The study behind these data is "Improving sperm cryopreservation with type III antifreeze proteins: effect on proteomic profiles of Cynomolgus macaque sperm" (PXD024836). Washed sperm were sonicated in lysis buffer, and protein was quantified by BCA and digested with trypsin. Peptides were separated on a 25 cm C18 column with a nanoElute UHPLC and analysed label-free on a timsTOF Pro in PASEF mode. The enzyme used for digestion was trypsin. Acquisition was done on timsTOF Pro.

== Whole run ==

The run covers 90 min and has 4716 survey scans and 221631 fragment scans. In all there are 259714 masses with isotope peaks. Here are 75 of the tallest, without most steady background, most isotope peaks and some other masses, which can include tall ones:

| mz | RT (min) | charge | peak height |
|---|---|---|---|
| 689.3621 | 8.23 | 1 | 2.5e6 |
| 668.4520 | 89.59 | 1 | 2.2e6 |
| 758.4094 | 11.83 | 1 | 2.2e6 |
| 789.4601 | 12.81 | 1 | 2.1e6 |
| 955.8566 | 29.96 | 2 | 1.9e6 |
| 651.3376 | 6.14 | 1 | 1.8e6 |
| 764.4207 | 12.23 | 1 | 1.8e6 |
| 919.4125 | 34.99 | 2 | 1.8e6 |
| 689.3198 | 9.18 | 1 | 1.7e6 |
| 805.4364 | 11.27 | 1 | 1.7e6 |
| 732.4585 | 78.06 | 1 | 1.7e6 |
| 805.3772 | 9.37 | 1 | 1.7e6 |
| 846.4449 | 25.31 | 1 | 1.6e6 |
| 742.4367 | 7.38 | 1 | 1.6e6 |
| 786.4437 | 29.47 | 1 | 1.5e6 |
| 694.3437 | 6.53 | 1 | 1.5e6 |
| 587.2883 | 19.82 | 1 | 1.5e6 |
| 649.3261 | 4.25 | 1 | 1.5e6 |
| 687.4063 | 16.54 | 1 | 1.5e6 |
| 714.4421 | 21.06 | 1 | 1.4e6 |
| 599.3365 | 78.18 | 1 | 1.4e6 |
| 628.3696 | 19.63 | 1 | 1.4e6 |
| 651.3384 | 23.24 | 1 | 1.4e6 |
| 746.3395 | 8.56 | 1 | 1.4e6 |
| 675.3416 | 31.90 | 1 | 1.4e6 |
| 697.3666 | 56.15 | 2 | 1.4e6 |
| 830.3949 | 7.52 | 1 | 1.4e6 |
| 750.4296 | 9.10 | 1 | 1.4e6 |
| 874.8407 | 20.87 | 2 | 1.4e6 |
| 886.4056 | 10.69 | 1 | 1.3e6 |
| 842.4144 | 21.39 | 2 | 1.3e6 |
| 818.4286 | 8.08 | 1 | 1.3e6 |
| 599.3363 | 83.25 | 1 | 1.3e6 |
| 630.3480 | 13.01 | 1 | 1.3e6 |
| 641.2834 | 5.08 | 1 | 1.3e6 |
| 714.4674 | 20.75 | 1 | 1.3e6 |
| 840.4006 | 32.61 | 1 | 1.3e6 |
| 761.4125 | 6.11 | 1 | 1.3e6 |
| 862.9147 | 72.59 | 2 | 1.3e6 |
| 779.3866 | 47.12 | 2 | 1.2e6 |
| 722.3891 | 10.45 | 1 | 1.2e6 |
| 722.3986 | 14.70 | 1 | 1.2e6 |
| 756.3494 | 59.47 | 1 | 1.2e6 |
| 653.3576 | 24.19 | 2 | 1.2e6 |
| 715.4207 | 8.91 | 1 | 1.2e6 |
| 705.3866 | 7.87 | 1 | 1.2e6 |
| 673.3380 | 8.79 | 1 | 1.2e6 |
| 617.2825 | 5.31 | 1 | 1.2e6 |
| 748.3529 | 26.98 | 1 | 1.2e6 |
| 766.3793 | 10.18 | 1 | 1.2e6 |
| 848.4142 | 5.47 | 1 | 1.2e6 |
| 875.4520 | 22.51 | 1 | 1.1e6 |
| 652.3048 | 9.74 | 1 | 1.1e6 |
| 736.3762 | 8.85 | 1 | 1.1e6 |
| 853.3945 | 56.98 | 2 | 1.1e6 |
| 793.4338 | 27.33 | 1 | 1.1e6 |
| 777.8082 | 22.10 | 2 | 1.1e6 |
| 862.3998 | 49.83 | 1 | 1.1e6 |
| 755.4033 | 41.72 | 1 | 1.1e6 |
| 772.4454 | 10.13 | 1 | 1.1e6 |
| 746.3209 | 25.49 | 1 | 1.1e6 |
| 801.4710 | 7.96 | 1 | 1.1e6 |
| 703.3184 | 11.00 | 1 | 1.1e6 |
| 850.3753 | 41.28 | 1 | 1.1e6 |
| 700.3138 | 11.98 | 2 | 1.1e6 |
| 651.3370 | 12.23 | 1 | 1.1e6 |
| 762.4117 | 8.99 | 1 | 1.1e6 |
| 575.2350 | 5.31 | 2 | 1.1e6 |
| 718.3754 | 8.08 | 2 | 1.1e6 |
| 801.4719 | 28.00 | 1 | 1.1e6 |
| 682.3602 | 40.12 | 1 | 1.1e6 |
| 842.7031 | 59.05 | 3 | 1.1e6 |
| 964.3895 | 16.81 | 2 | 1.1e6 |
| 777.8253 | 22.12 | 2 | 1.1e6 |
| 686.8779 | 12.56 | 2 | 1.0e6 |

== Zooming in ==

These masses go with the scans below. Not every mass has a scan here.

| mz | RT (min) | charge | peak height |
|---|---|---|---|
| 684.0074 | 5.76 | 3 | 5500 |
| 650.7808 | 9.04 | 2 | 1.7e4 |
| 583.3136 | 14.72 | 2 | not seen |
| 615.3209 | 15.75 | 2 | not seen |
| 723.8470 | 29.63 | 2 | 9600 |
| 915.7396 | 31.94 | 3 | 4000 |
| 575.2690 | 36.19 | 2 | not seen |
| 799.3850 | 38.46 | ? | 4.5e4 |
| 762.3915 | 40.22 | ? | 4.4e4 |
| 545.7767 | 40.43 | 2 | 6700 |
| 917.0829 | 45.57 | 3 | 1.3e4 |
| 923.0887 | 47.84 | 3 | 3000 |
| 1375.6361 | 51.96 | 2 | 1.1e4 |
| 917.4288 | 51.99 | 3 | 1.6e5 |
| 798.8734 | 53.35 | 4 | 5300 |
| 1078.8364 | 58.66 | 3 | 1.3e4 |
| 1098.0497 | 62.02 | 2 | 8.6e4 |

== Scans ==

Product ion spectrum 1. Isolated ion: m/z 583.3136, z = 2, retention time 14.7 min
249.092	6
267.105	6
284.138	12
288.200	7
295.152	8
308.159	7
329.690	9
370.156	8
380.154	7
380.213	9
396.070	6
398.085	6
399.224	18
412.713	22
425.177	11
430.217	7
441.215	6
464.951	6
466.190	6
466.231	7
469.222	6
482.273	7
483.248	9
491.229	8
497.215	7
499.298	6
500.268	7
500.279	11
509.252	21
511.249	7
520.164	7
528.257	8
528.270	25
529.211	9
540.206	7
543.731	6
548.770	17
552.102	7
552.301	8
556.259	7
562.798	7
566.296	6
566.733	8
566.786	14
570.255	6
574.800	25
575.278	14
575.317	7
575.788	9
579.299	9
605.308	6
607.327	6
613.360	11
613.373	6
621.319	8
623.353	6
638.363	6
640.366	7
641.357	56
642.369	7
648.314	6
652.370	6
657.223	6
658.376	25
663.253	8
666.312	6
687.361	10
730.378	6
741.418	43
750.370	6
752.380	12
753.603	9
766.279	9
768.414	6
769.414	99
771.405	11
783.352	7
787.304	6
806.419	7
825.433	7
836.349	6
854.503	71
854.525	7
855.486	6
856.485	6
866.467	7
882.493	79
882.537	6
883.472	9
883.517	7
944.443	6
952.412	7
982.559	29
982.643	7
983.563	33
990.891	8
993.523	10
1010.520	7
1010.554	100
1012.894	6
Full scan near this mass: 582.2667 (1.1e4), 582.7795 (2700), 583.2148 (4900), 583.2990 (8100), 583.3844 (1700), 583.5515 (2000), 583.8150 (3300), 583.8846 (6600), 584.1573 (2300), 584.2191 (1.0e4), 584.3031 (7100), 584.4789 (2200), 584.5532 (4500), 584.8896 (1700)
Potential peptides:
  RLEELQLQH, probable, 95%
Identified fragments: b8 at 1010.55; b6 at 769.41; b7 at 882.49; a7 at 854.50; b5 at 641.36; a6 at 741.42; a8 13C at 983.56; a8 at 982.56; b4 at 528.27; p-17^2 at 574.80; b6-17 at 752.38; y2 at 284.14; a5 at 613.36; a4 at 500.28; b8-17 at 993.52; y5-17 at 621.32; b4-17 at 511.25; y2-17 at 267.11; y5 at 638.36; y6-17 at 750.37; b5-18 at 623.35

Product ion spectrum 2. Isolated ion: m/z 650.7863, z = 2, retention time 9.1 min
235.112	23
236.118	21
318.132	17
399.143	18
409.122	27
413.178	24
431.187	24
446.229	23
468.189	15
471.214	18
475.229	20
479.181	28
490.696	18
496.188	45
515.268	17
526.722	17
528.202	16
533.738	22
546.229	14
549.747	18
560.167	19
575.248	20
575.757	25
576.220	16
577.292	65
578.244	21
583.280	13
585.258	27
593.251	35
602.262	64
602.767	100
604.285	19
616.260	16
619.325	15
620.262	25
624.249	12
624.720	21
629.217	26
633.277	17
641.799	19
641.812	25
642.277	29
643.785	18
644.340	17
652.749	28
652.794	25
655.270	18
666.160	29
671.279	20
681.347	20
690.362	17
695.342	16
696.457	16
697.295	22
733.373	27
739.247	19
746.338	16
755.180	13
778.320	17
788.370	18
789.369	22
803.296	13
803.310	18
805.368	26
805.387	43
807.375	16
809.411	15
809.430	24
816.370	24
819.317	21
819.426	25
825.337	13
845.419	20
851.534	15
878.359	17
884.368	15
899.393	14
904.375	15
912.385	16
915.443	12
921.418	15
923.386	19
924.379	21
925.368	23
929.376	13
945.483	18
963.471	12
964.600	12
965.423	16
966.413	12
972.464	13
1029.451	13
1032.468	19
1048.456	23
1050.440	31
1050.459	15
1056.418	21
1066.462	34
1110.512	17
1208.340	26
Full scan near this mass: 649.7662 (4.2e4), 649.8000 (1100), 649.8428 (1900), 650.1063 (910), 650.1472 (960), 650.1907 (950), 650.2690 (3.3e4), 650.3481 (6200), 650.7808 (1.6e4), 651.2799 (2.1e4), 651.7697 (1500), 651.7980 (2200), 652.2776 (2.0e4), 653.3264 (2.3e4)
Potential peptides:
  PHTC[Carbamidomethyl]PMPTMTK, confident, 99%
Identified fragments: y5 at 577.29; y10^2 at 602.26; b4 at 496.19; y7 at 805.39; b5 at 593.25; y9 at 1066.46; p-17^2 at 642.28; y9-18 at 1048.46; y9^2 at 533.74; b5-18 at 575.25; p-18^2 at 641.80; HTC[Carbamidomethyl] internal at 399.14; y7-17 at 788.37; b7-18 at 803.31; y8 at 965.42; b8-18 at 904.38

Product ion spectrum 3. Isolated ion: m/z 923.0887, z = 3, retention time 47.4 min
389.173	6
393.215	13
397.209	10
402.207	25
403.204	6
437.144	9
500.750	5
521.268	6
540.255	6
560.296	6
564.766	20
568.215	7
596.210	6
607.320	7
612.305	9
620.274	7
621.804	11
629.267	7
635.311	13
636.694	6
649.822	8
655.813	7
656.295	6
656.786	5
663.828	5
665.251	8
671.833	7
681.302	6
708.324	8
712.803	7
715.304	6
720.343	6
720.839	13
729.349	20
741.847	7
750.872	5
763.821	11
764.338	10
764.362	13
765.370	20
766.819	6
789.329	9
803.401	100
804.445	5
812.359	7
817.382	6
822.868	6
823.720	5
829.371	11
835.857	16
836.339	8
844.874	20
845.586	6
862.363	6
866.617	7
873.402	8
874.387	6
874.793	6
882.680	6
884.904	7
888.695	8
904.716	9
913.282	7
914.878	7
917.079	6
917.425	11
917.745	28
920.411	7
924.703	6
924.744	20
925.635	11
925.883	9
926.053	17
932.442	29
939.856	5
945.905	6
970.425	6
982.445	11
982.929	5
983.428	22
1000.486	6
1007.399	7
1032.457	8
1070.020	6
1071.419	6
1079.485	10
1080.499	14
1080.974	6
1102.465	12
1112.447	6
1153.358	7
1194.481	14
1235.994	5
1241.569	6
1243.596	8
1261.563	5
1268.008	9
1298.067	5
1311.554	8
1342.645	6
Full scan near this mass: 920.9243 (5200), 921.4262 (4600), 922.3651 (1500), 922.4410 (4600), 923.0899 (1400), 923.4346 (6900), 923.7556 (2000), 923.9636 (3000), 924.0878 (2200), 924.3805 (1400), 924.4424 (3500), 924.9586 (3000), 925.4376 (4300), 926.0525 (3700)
Potential peptides:
  AYHEQLSVAEITN[Deamidated]AC[Carbamidomethyl]FEPANQM[Oxidation]VK, likely, 75%
  AYHEQLSVAEITNAC[Carbamidomethyl]FEPANQM[Oxidation]VK picked at isotope +1, unlikely, 5%
Either deamidation, or the instrument picked a heavier isotope.
Identified fragments (best match): y7 at 803.40; y8 at 932.44; y7^2 at 402.21; b13^2 at 729.35; b15^2 at 844.87; b10^2 at 564.77; b15-18^2 at 835.86; y3 at 393.22; y5 at 635.31; b13-17^2 at 720.84; y13^2 at 763.82; b7 at 829.37; b9-17 at 982.45; p-17^3 at 917.43; C[Carbamidomethyl]FE internal at 437.14; b11-18^2 at 612.31; y10^2 at 620.27; y16^2 at 920.41; y15^2 at 884.90; b7-17 at 812.36; b12^2 at 671.83; b5 at 629.27; y4 at 521.27; b13-18^2 at 720.34; y19^2 at 1070.02; b12 at 1342.65; p-18^3 at 917.08; y9^2 at 540.26; b17^2 at 982.93; b22^2 at 1261.56

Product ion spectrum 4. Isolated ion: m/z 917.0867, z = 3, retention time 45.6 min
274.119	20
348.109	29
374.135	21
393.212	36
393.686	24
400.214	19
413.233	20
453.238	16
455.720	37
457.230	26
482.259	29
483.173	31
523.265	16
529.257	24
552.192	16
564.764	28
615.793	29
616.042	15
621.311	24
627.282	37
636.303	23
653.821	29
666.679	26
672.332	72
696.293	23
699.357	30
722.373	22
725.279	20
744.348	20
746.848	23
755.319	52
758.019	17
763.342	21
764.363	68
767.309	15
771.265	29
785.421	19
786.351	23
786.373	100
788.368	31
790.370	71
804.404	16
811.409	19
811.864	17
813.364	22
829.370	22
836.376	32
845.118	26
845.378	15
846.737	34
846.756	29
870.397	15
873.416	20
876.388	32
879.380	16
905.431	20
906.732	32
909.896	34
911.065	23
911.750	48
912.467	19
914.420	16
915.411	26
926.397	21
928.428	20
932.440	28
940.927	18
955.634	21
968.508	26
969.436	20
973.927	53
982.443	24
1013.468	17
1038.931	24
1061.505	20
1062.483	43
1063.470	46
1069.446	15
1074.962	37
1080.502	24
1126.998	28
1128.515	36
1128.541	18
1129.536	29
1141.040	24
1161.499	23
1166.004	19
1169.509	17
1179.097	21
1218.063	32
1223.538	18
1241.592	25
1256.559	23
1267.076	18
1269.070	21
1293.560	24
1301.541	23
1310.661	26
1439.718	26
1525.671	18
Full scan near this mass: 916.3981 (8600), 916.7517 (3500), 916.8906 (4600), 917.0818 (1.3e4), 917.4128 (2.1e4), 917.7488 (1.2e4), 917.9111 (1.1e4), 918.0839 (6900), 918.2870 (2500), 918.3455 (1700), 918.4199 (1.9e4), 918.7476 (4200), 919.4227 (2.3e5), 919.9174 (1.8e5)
Potential peptides: unknown

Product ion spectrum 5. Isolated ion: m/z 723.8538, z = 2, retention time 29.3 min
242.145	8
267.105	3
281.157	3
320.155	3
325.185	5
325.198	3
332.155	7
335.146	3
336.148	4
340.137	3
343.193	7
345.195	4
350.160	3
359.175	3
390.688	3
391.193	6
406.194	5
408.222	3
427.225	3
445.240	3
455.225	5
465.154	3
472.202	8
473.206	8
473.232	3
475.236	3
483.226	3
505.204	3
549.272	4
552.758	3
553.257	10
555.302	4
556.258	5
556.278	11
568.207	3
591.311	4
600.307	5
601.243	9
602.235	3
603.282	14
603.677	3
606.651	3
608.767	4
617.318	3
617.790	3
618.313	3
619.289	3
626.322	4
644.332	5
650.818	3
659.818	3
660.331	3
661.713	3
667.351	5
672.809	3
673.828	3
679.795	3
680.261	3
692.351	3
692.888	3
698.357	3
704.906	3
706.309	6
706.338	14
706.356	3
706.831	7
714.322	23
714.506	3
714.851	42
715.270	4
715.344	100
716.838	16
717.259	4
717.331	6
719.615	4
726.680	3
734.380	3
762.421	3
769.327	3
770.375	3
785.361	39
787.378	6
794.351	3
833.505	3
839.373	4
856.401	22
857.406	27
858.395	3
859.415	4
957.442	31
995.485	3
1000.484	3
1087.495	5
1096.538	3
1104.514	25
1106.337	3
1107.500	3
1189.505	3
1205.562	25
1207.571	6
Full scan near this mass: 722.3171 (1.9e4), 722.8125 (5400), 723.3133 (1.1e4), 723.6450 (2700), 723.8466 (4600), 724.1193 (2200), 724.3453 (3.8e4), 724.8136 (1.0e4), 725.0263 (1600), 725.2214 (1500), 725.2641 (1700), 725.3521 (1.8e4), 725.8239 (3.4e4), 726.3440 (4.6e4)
Potential peptides:
  QLTFTAALEHC[Carbamidomethyl]R, confident, 99%
Identified fragments: p-17^2 at 715.34; p-18^2 at 714.85; y6 at 785.36; y8 at 957.44; y9 at 1104.51; y10 at 1205.56; y5 at 714.32; y7 at 856.40; y10^2 at 603.28; y4 at 601.24; y3 at 472.20; b2 at 242.15; b3 at 343.19; FTAA internal at 391.19; b3-18 at 325.19; y9-17 at 1087.50; b6-18 at 644.33; b5 at 591.31; y7-17 at 839.37; y9^2 at 552.76; y11-18^2 at 650.82; FTA internal at 320.16; EH internal at 267.11; y11^2 at 659.82; y2 at 335.15; b4-17 at 473.23

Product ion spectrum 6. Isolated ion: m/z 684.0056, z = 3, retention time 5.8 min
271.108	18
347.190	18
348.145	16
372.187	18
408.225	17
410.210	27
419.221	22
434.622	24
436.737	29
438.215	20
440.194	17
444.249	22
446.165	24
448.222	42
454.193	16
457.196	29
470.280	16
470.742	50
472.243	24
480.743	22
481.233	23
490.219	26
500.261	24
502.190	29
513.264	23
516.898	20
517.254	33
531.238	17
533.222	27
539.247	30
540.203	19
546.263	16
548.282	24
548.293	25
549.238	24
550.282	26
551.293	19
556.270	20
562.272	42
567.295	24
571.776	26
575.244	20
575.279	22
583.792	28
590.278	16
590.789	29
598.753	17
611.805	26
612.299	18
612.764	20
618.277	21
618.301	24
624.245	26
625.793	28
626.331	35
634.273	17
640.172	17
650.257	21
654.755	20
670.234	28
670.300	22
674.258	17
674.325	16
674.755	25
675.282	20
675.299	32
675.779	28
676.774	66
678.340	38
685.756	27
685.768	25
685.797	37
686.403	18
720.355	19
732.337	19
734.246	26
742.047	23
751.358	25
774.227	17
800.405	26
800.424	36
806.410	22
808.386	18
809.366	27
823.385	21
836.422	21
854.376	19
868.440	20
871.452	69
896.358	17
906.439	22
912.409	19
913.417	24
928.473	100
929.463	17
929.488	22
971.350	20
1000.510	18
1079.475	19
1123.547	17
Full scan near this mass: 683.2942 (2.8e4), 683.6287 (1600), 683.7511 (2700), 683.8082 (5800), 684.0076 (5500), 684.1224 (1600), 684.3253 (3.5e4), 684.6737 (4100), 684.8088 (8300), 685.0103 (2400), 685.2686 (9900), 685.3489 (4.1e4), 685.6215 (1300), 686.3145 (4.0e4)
Potential peptides:
  GKDHIEVGSQAGADSTRPPK, possible, 60%
Identified fragments: y9 at 928.47; y8 at 871.45; p-17^3 at 678.34; y7 at 800.42; b10-18^2 at 517.25; a4 at 410.21; y10^2 at 500.26; b9-17 at 906.44; b8 at 836.42; b4 at 438.22; b5 at 551.29; b14-18^2 at 674.33

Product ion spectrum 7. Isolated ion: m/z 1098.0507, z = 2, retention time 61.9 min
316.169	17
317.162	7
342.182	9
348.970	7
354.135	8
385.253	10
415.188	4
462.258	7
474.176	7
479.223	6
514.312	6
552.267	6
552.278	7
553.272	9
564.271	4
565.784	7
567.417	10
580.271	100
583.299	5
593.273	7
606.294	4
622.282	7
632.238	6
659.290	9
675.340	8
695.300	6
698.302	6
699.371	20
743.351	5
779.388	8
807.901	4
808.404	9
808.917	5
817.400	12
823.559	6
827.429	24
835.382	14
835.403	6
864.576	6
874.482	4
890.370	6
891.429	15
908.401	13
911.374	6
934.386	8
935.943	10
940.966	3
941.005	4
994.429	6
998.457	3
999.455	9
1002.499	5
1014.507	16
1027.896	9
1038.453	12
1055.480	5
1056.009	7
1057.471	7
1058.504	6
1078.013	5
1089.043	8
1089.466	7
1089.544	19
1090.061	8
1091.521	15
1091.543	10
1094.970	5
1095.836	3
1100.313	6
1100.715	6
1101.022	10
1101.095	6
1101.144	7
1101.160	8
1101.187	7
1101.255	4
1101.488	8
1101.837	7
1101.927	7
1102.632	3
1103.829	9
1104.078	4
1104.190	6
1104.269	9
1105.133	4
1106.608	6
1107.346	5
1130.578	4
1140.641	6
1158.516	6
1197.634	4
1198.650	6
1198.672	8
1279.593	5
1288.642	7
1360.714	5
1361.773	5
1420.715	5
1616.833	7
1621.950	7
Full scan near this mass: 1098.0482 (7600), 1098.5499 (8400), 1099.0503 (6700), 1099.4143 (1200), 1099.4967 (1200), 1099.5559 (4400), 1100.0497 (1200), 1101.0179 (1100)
Potential peptides:
  PAFYTPTGYGTLVQEGGAPIR, probable, 85%
Identified fragments: b5 at 580.27; y8 at 827.43; y7 at 699.37; p-17^2 at 1089.54; b3 at 316.17; b8-18 at 817.40; y3 at 385.25; p-18^2 at 1089.04; a5 at 552.28; b8 at 835.40; y11 at 1140.64; b4 at 479.22; b10 at 1055.48; y13 at 1360.71; y12 at 1197.63; b9 at 998.46

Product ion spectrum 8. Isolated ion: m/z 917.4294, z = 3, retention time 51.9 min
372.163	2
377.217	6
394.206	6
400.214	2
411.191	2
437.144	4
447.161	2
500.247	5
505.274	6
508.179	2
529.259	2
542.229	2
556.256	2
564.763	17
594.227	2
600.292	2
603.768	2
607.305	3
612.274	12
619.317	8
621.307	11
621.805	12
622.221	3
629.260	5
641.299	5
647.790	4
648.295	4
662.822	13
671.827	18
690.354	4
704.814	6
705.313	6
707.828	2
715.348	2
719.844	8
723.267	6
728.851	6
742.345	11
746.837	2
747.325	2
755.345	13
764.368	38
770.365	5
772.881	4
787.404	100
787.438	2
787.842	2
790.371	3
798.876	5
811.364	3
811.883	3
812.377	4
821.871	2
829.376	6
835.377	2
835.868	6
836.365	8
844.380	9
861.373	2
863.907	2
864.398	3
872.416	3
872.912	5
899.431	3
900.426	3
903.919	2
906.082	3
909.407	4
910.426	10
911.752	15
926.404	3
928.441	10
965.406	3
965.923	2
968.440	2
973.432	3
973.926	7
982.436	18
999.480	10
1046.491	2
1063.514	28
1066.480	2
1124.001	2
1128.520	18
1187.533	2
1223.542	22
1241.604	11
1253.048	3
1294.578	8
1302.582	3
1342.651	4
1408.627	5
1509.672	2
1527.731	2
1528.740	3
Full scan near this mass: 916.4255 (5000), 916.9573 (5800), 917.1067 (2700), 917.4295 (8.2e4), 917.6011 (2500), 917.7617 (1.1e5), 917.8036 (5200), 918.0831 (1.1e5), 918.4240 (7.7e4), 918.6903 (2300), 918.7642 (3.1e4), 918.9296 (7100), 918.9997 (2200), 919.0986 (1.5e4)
Potential peptides:
  AYHEQLSVAEITNAC[Carbamidomethyl]FEPANQMVK, confident, 99%
Identified fragments: y7 at 787.40; b14^2 at 764.37; y9 at 1063.51; y10 at 1223.54; b10 at 1128.52; b12^2 at 671.83; b17^2 at 982.44; b10^2 at 564.76; p-17^3 at 911.75; y13^2 at 755.35; b12-18^2 at 662.82; y10^2 at 612.27; b11^2 13C at 621.81; b11^2 at 621.31; b11 at 1241.60; b6 at 742.35; b9 at 999.48; b8 at 928.44; b8-18 at 910.43; b15^2 at 844.38; b13-18^2 at 719.84; y5 at 619.32; b15-17^2 13C at 836.37; y11 at 1294.58; b17-17^2 at 973.93; y3 at 377.22; y12^2 13C at 705.31; y7^2 at 394.21; b13^2 at 728.85; y12^2 at 704.81; b15-17^2 at 835.87; b7 at 829.38; y4 at 505.27; y12 at 1408.63; b5 at 629.26; PANQMV internal at 641.30; b9^2 at 500.25; y11^2 13C at 648.30; y6 at 690.35; b16-17^2 at 909.41; C[Carbamidomethyl]FE internal at 437.14; y11^2 at 647.79; b12 at 1342.65; y14^2 at 811.88; b23^2 at 1302.58; b7-18 at 811.36; b17-18^2 at 973.43; b14 13C at 1528.74; b22^2 at 1253.05; b21^2 at 1187.53; y13 at 1509.67; y9-17 at 1046.49; b3 at 372.16; TNAC[Carbamidomethyl] internal at 447.16; b19^2 at 1066.48; ITNA internal at 400.21; AC[Carbamidomethyl]FE internal at 508.18; b14 at 1527.73; b15-18^2 at 835.38; b10-17^2 at 556.26; PANQ internal at 411.19

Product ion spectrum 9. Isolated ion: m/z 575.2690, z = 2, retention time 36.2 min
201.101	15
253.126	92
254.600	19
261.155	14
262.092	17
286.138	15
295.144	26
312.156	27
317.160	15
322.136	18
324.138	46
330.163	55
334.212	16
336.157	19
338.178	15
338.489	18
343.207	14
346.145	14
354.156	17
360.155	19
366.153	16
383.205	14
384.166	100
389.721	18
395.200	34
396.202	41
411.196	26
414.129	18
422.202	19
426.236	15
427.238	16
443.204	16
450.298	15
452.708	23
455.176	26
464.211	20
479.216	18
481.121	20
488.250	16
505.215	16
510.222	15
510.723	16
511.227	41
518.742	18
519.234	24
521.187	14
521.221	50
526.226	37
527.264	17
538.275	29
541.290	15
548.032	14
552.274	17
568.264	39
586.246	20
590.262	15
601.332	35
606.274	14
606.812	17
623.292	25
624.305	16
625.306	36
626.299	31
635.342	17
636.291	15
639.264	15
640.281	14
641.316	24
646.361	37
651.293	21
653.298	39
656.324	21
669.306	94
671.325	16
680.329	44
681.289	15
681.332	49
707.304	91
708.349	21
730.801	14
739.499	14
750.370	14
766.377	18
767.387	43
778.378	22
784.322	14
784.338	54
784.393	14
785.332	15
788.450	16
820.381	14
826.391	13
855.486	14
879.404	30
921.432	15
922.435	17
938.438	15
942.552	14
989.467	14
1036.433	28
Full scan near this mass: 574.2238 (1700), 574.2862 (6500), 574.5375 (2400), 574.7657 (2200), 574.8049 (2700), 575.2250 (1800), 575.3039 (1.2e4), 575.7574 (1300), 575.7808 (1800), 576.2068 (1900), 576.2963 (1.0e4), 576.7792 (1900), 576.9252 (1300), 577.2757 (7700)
Potential peptides:
  LDTLWHMPH, confident, 99%
Identified fragments: y3 at 384.17; y2 at 253.13; y5 at 707.30; b3 at 330.16; y4 at 521.22; LWHM internal at 568.26; b7-18 at 879.40; TLWH internal at 538.28; b3-18 at 312.16; b6 at 766.38; y8^2 at 518.74; y7 13C at 922.44; y5^2 at 354.16; y7 at 921.43; y6 at 820.38

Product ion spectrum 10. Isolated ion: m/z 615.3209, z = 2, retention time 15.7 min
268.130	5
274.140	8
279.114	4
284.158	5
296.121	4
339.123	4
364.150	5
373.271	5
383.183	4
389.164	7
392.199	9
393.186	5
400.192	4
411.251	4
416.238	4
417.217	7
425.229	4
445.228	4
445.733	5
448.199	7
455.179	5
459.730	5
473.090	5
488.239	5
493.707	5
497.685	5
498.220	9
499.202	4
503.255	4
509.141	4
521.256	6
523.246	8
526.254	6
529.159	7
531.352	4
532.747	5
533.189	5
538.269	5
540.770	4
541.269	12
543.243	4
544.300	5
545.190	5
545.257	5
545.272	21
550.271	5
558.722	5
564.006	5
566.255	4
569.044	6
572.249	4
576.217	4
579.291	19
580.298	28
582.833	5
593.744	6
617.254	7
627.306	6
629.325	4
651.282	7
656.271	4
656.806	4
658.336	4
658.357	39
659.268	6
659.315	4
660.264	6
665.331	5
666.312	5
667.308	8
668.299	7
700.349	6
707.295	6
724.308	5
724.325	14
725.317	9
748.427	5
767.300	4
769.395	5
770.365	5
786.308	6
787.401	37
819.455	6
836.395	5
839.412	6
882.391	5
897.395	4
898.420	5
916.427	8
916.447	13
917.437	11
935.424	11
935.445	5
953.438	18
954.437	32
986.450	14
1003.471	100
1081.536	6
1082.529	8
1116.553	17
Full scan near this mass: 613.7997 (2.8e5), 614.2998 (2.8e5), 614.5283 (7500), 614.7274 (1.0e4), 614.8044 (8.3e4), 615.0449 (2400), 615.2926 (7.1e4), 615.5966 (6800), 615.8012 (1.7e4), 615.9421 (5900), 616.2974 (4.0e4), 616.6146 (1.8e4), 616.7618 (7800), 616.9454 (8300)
Potential peptides:
  ILSEELQQNR, confident, 99%
Identified fragments: y8 at 1003.47; y5 at 658.36; y6 at 787.40; y4 at 545.27; y9 at 1116.55; y8-17 at 986.45; y7 at 916.45; y3 at 417.22; y6-18 at 769.40; y9-17^2 at 550.27; y6-17 at 770.37; y3-17 at 400.19

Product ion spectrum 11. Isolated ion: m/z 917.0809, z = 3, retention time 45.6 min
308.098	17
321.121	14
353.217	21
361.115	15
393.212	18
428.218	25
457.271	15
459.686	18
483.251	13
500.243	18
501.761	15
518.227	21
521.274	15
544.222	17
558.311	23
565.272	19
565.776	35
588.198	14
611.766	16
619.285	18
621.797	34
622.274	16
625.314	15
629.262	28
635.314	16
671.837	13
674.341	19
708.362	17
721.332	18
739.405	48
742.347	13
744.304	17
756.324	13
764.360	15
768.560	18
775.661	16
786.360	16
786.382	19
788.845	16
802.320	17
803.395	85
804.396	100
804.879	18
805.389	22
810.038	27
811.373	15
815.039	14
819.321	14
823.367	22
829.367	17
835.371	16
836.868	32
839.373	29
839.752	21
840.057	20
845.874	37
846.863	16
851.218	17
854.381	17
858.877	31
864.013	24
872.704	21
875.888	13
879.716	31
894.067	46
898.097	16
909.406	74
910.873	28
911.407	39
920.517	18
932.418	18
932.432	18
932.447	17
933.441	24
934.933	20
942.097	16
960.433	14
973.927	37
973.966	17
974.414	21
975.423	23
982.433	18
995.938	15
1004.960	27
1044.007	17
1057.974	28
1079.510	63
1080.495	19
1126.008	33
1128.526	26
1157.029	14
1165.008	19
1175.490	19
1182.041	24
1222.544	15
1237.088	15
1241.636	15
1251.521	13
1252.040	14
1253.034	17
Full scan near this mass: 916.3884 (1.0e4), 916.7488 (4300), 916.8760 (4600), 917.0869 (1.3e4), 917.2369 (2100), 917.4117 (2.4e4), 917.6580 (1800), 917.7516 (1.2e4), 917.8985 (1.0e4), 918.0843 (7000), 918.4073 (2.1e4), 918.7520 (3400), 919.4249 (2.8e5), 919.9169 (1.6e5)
Compared with scan 8, the neutral mass is about 1.05 Da lighter. Shared peaks include scan 8's b5, b6, b7, b9^2, b10 and b12^2. Shifted by that mass, divided by the ion's charge: scan 8's y14^2 to 811.37.
Potential peptides:
  AYHEQLSVAEITN[Ammonia-loss]AC[Carbamidomethyl]FEPANQM[Oxidation]VK, likely, 70%
Identified fragments: y7 at 803.40; b16^2 at 909.41; y9 at 1079.51; y7-64 at 739.41; y16^2 at 911.41; b17^2 at 973.93; b19^2 at 1057.97; b5 at 629.26; b10 at 1128.53; y7-17 at 786.38; y3 at 393.21; b9^2 at 500.24; y8 at 932.45; b7 at 829.37; y10-17^2 at 611.77; y5 at 635.31; y14^2 at 811.37; y4 at 521.27; y18-17^2 at 995.94; y4-64 at 457.27; b12^2 at 671.84; y15^2 at 875.89; b6 at 742.35

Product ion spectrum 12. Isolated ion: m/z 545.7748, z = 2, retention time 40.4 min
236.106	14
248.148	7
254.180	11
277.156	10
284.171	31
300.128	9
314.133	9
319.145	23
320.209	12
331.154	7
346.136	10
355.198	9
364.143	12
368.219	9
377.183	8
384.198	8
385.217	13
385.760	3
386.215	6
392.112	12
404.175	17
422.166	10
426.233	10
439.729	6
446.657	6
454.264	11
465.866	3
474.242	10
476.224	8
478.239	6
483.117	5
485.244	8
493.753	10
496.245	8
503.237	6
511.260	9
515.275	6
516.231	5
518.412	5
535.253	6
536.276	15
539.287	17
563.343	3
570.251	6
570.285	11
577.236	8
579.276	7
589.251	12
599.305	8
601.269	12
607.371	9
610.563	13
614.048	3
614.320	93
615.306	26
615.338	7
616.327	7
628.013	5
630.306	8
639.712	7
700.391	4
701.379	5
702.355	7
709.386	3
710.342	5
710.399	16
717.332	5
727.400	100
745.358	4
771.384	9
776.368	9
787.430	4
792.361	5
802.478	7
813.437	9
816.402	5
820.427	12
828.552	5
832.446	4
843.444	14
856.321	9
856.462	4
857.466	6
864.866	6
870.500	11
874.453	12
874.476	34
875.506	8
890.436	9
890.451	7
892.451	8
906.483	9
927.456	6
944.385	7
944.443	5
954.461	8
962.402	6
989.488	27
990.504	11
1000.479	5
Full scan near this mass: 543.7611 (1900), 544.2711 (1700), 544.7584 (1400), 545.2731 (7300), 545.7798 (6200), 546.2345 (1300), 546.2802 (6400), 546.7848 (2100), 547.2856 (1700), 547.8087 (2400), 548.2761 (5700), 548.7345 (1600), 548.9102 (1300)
Potential peptides:
  TDFLTQTHK, confident, 99%
Identified fragments: y6 at 727.40; y5 at 614.32; y7 at 874.48; y2 at 284.17; y8 at 989.49; y3 at 385.22; b3 at 364.14; b3-18 at 346.14; y6-18^2 at 355.20; y4-17 at 496.25; y7-17 at 857.47; b8 at 944.44; y7-18 at 856.46; y6-18 at 709.39

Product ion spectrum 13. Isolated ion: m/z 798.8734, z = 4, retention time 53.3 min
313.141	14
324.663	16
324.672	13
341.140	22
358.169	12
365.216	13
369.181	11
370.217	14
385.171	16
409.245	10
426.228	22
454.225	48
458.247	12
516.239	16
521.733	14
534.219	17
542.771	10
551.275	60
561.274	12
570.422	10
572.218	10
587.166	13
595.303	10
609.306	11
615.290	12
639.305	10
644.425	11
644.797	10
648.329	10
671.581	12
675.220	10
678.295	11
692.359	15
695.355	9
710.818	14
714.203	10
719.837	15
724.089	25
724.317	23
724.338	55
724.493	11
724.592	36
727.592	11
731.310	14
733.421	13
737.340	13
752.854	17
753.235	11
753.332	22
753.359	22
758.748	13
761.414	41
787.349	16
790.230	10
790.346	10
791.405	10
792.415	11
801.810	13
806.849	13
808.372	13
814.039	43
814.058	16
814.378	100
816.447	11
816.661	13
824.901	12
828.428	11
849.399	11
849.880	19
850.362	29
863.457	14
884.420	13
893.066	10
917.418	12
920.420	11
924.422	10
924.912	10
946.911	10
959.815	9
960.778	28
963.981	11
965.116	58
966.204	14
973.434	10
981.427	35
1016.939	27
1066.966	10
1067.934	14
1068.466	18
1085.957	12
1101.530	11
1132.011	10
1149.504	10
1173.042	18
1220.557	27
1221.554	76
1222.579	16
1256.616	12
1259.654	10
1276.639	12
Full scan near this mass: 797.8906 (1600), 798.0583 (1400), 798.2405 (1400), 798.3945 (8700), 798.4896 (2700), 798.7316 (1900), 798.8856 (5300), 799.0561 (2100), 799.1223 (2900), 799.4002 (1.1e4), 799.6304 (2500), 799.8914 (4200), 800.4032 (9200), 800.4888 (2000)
Potential peptides:
  DAIPENLPPLTADFAEDKDVC[Carbamidomethyl]KNYQ[Deamidated]EAK, unlikely, 20%
  DAIPENLPPLTADFAEDKDVC[Carbamidomethyl]KN[Deamidated]YQEAK, unlikely, 15%
Localization is not certain.
Identified fragments (best match): y13^2 at 814.38; y25^3 at 965.12; y25^4 13C at 724.34; y21^3 at 814.04; y25^4 13C2 at 724.59; y21^2 at 1220.56; y25^4 at 724.09; y6 at 753.33; b7 at 753.36; y14^2 at 849.88; b22^3 at 814.06; y18^2 at 1066.97; y5 at 639.31

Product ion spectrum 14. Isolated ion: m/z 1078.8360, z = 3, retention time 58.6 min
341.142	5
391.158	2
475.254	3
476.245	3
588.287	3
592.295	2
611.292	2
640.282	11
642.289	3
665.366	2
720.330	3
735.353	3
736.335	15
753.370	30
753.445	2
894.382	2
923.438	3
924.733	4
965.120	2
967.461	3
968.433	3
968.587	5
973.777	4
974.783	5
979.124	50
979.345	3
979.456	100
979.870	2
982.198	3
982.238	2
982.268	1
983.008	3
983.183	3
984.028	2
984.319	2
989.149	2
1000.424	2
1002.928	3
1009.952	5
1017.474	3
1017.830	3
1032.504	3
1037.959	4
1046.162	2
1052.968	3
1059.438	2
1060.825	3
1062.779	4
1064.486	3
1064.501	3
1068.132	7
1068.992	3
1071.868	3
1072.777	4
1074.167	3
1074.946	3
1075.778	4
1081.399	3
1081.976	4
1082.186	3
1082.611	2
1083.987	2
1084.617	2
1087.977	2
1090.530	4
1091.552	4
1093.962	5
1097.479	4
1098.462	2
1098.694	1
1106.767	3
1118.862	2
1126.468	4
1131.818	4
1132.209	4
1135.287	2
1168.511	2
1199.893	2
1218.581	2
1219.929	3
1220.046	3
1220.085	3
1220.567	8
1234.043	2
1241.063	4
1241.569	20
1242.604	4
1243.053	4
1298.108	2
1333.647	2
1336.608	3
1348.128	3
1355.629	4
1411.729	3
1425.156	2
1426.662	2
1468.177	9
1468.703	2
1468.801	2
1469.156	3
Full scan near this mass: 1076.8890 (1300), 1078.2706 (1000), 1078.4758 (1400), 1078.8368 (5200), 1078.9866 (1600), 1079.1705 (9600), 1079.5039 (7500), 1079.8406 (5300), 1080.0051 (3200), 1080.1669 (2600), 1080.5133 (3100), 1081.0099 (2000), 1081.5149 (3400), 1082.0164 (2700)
Potential peptides:
  DAIPENLPPLTADFAEDKDVC[Carbamidomethyl]KNYQEAK[Carbamyl], unlikely, 30%
  DAIPENLPPLTADFAEDKDVC[Carbamidomethyl]K[Carbamyl]NYQEAK, unlikely, 5%
Localization is not certain.
Identified fragments (best match): y25^3 13C at 979.46; y25^3 at 979.12; b7 at 753.37; y21^2 at 1241.57; b6 at 640.28; y25^2 at 1468.18; b22^2 at 1220.57; b7-18 at 735.35; y18^2 at 1087.98; y22^2 at 1298.11

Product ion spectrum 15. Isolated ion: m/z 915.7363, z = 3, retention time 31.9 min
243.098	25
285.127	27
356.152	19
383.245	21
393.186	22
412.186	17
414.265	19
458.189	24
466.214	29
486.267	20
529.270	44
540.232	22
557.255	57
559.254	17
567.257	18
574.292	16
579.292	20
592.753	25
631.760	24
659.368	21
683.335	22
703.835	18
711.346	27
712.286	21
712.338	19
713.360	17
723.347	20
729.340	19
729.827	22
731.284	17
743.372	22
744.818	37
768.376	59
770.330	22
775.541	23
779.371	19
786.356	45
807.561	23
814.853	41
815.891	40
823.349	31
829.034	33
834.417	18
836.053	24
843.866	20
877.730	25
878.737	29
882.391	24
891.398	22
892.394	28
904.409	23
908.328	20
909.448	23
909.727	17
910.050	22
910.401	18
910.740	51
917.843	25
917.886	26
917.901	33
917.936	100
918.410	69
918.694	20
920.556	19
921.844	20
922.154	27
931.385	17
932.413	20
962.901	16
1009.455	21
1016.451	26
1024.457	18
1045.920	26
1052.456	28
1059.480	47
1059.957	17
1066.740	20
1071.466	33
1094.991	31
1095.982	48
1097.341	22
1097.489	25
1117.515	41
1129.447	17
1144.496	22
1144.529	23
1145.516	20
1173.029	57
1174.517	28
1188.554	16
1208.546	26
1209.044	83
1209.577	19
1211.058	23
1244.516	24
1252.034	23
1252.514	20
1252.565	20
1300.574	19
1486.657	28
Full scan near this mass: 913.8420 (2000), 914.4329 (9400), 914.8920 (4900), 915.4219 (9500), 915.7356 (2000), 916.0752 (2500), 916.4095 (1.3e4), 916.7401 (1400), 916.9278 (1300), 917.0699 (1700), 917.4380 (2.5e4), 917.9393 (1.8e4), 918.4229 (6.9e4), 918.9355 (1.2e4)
Potential peptides:
  NGASAGVAAQHSQC[Carbamidomethyl]FAAWYGHC[Carbamidomethyl]PGLK, confident, 99%
Identified fragments: y7 at 768.38; b7 at 557.26; y21^2 at 1173.03; y18^2 at 1059.48; a7 at 529.27; b17^2 at 814.85; y9 at 1117.52; y19^2 at 1094.99; y8^2 at 466.21; b15 at 1486.66; y6 at 711.35; y22^2 at 1208.55; y25^3 at 877.73; b6 at 458.19; y15-18^2 at 882.39; y20^2 at 1144.53; y15^2 at 891.40; b7-17 at 540.23; b16-18^2 at 770.33; y4 at 414.27; y12^2 at 703.84; p-18^3 at 909.73; y9^2 at 559.25; y5 at 574.29; y10 at 1188.55

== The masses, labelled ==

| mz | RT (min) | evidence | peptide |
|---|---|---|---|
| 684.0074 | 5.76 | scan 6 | GKDHIEVGSQAGADSTRPPK (uncertain) |
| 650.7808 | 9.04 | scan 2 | PHTC[Carbamidomethyl]PMPTMTK |
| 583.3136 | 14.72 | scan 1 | RLEELQLQH |
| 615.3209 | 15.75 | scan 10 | ILSEELQQNR |
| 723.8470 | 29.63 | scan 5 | QLTFTAALEHC[Carbamidomethyl]R |
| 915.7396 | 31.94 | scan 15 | NGASAGVAAQHSQC[Carbamidomethyl]FAAWYGHC[Carbamidomethyl]PGLK |
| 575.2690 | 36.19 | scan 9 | LDTLWHMPH |
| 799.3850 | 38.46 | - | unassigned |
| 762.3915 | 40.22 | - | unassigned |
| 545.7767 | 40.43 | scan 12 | TDFLTQTHK |
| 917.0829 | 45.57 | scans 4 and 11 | AYHEQLSVAEITN[Ammonia-loss]AC[Carbamidomethyl]FEPANQM[Oxidation]VK (uncertain) |
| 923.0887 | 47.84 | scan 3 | AYHEQLSVAEITN[Deamidated]AC[Carbamidomethyl]FEPANQM[Oxidation]VK (uncertain) |
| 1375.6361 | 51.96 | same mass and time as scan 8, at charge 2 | AYHEQLSVAEITNAC[Carbamidomethyl]FEPANQMVK |
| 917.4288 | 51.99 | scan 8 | AYHEQLSVAEITNAC[Carbamidomethyl]FEPANQMVK |
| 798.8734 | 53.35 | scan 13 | DAIPENLPPLTADFAEDKDVC[Carbamidomethyl]KNYQ[Deamidated]EAK (only a guess) |
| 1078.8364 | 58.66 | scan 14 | DAIPENLPPLTADFAEDKDVC[Carbamidomethyl]KNYQEAK[Carbamyl] (only a guess) |
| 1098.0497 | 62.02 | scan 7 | PAFYTPTGYGTLVQEGGAPIR |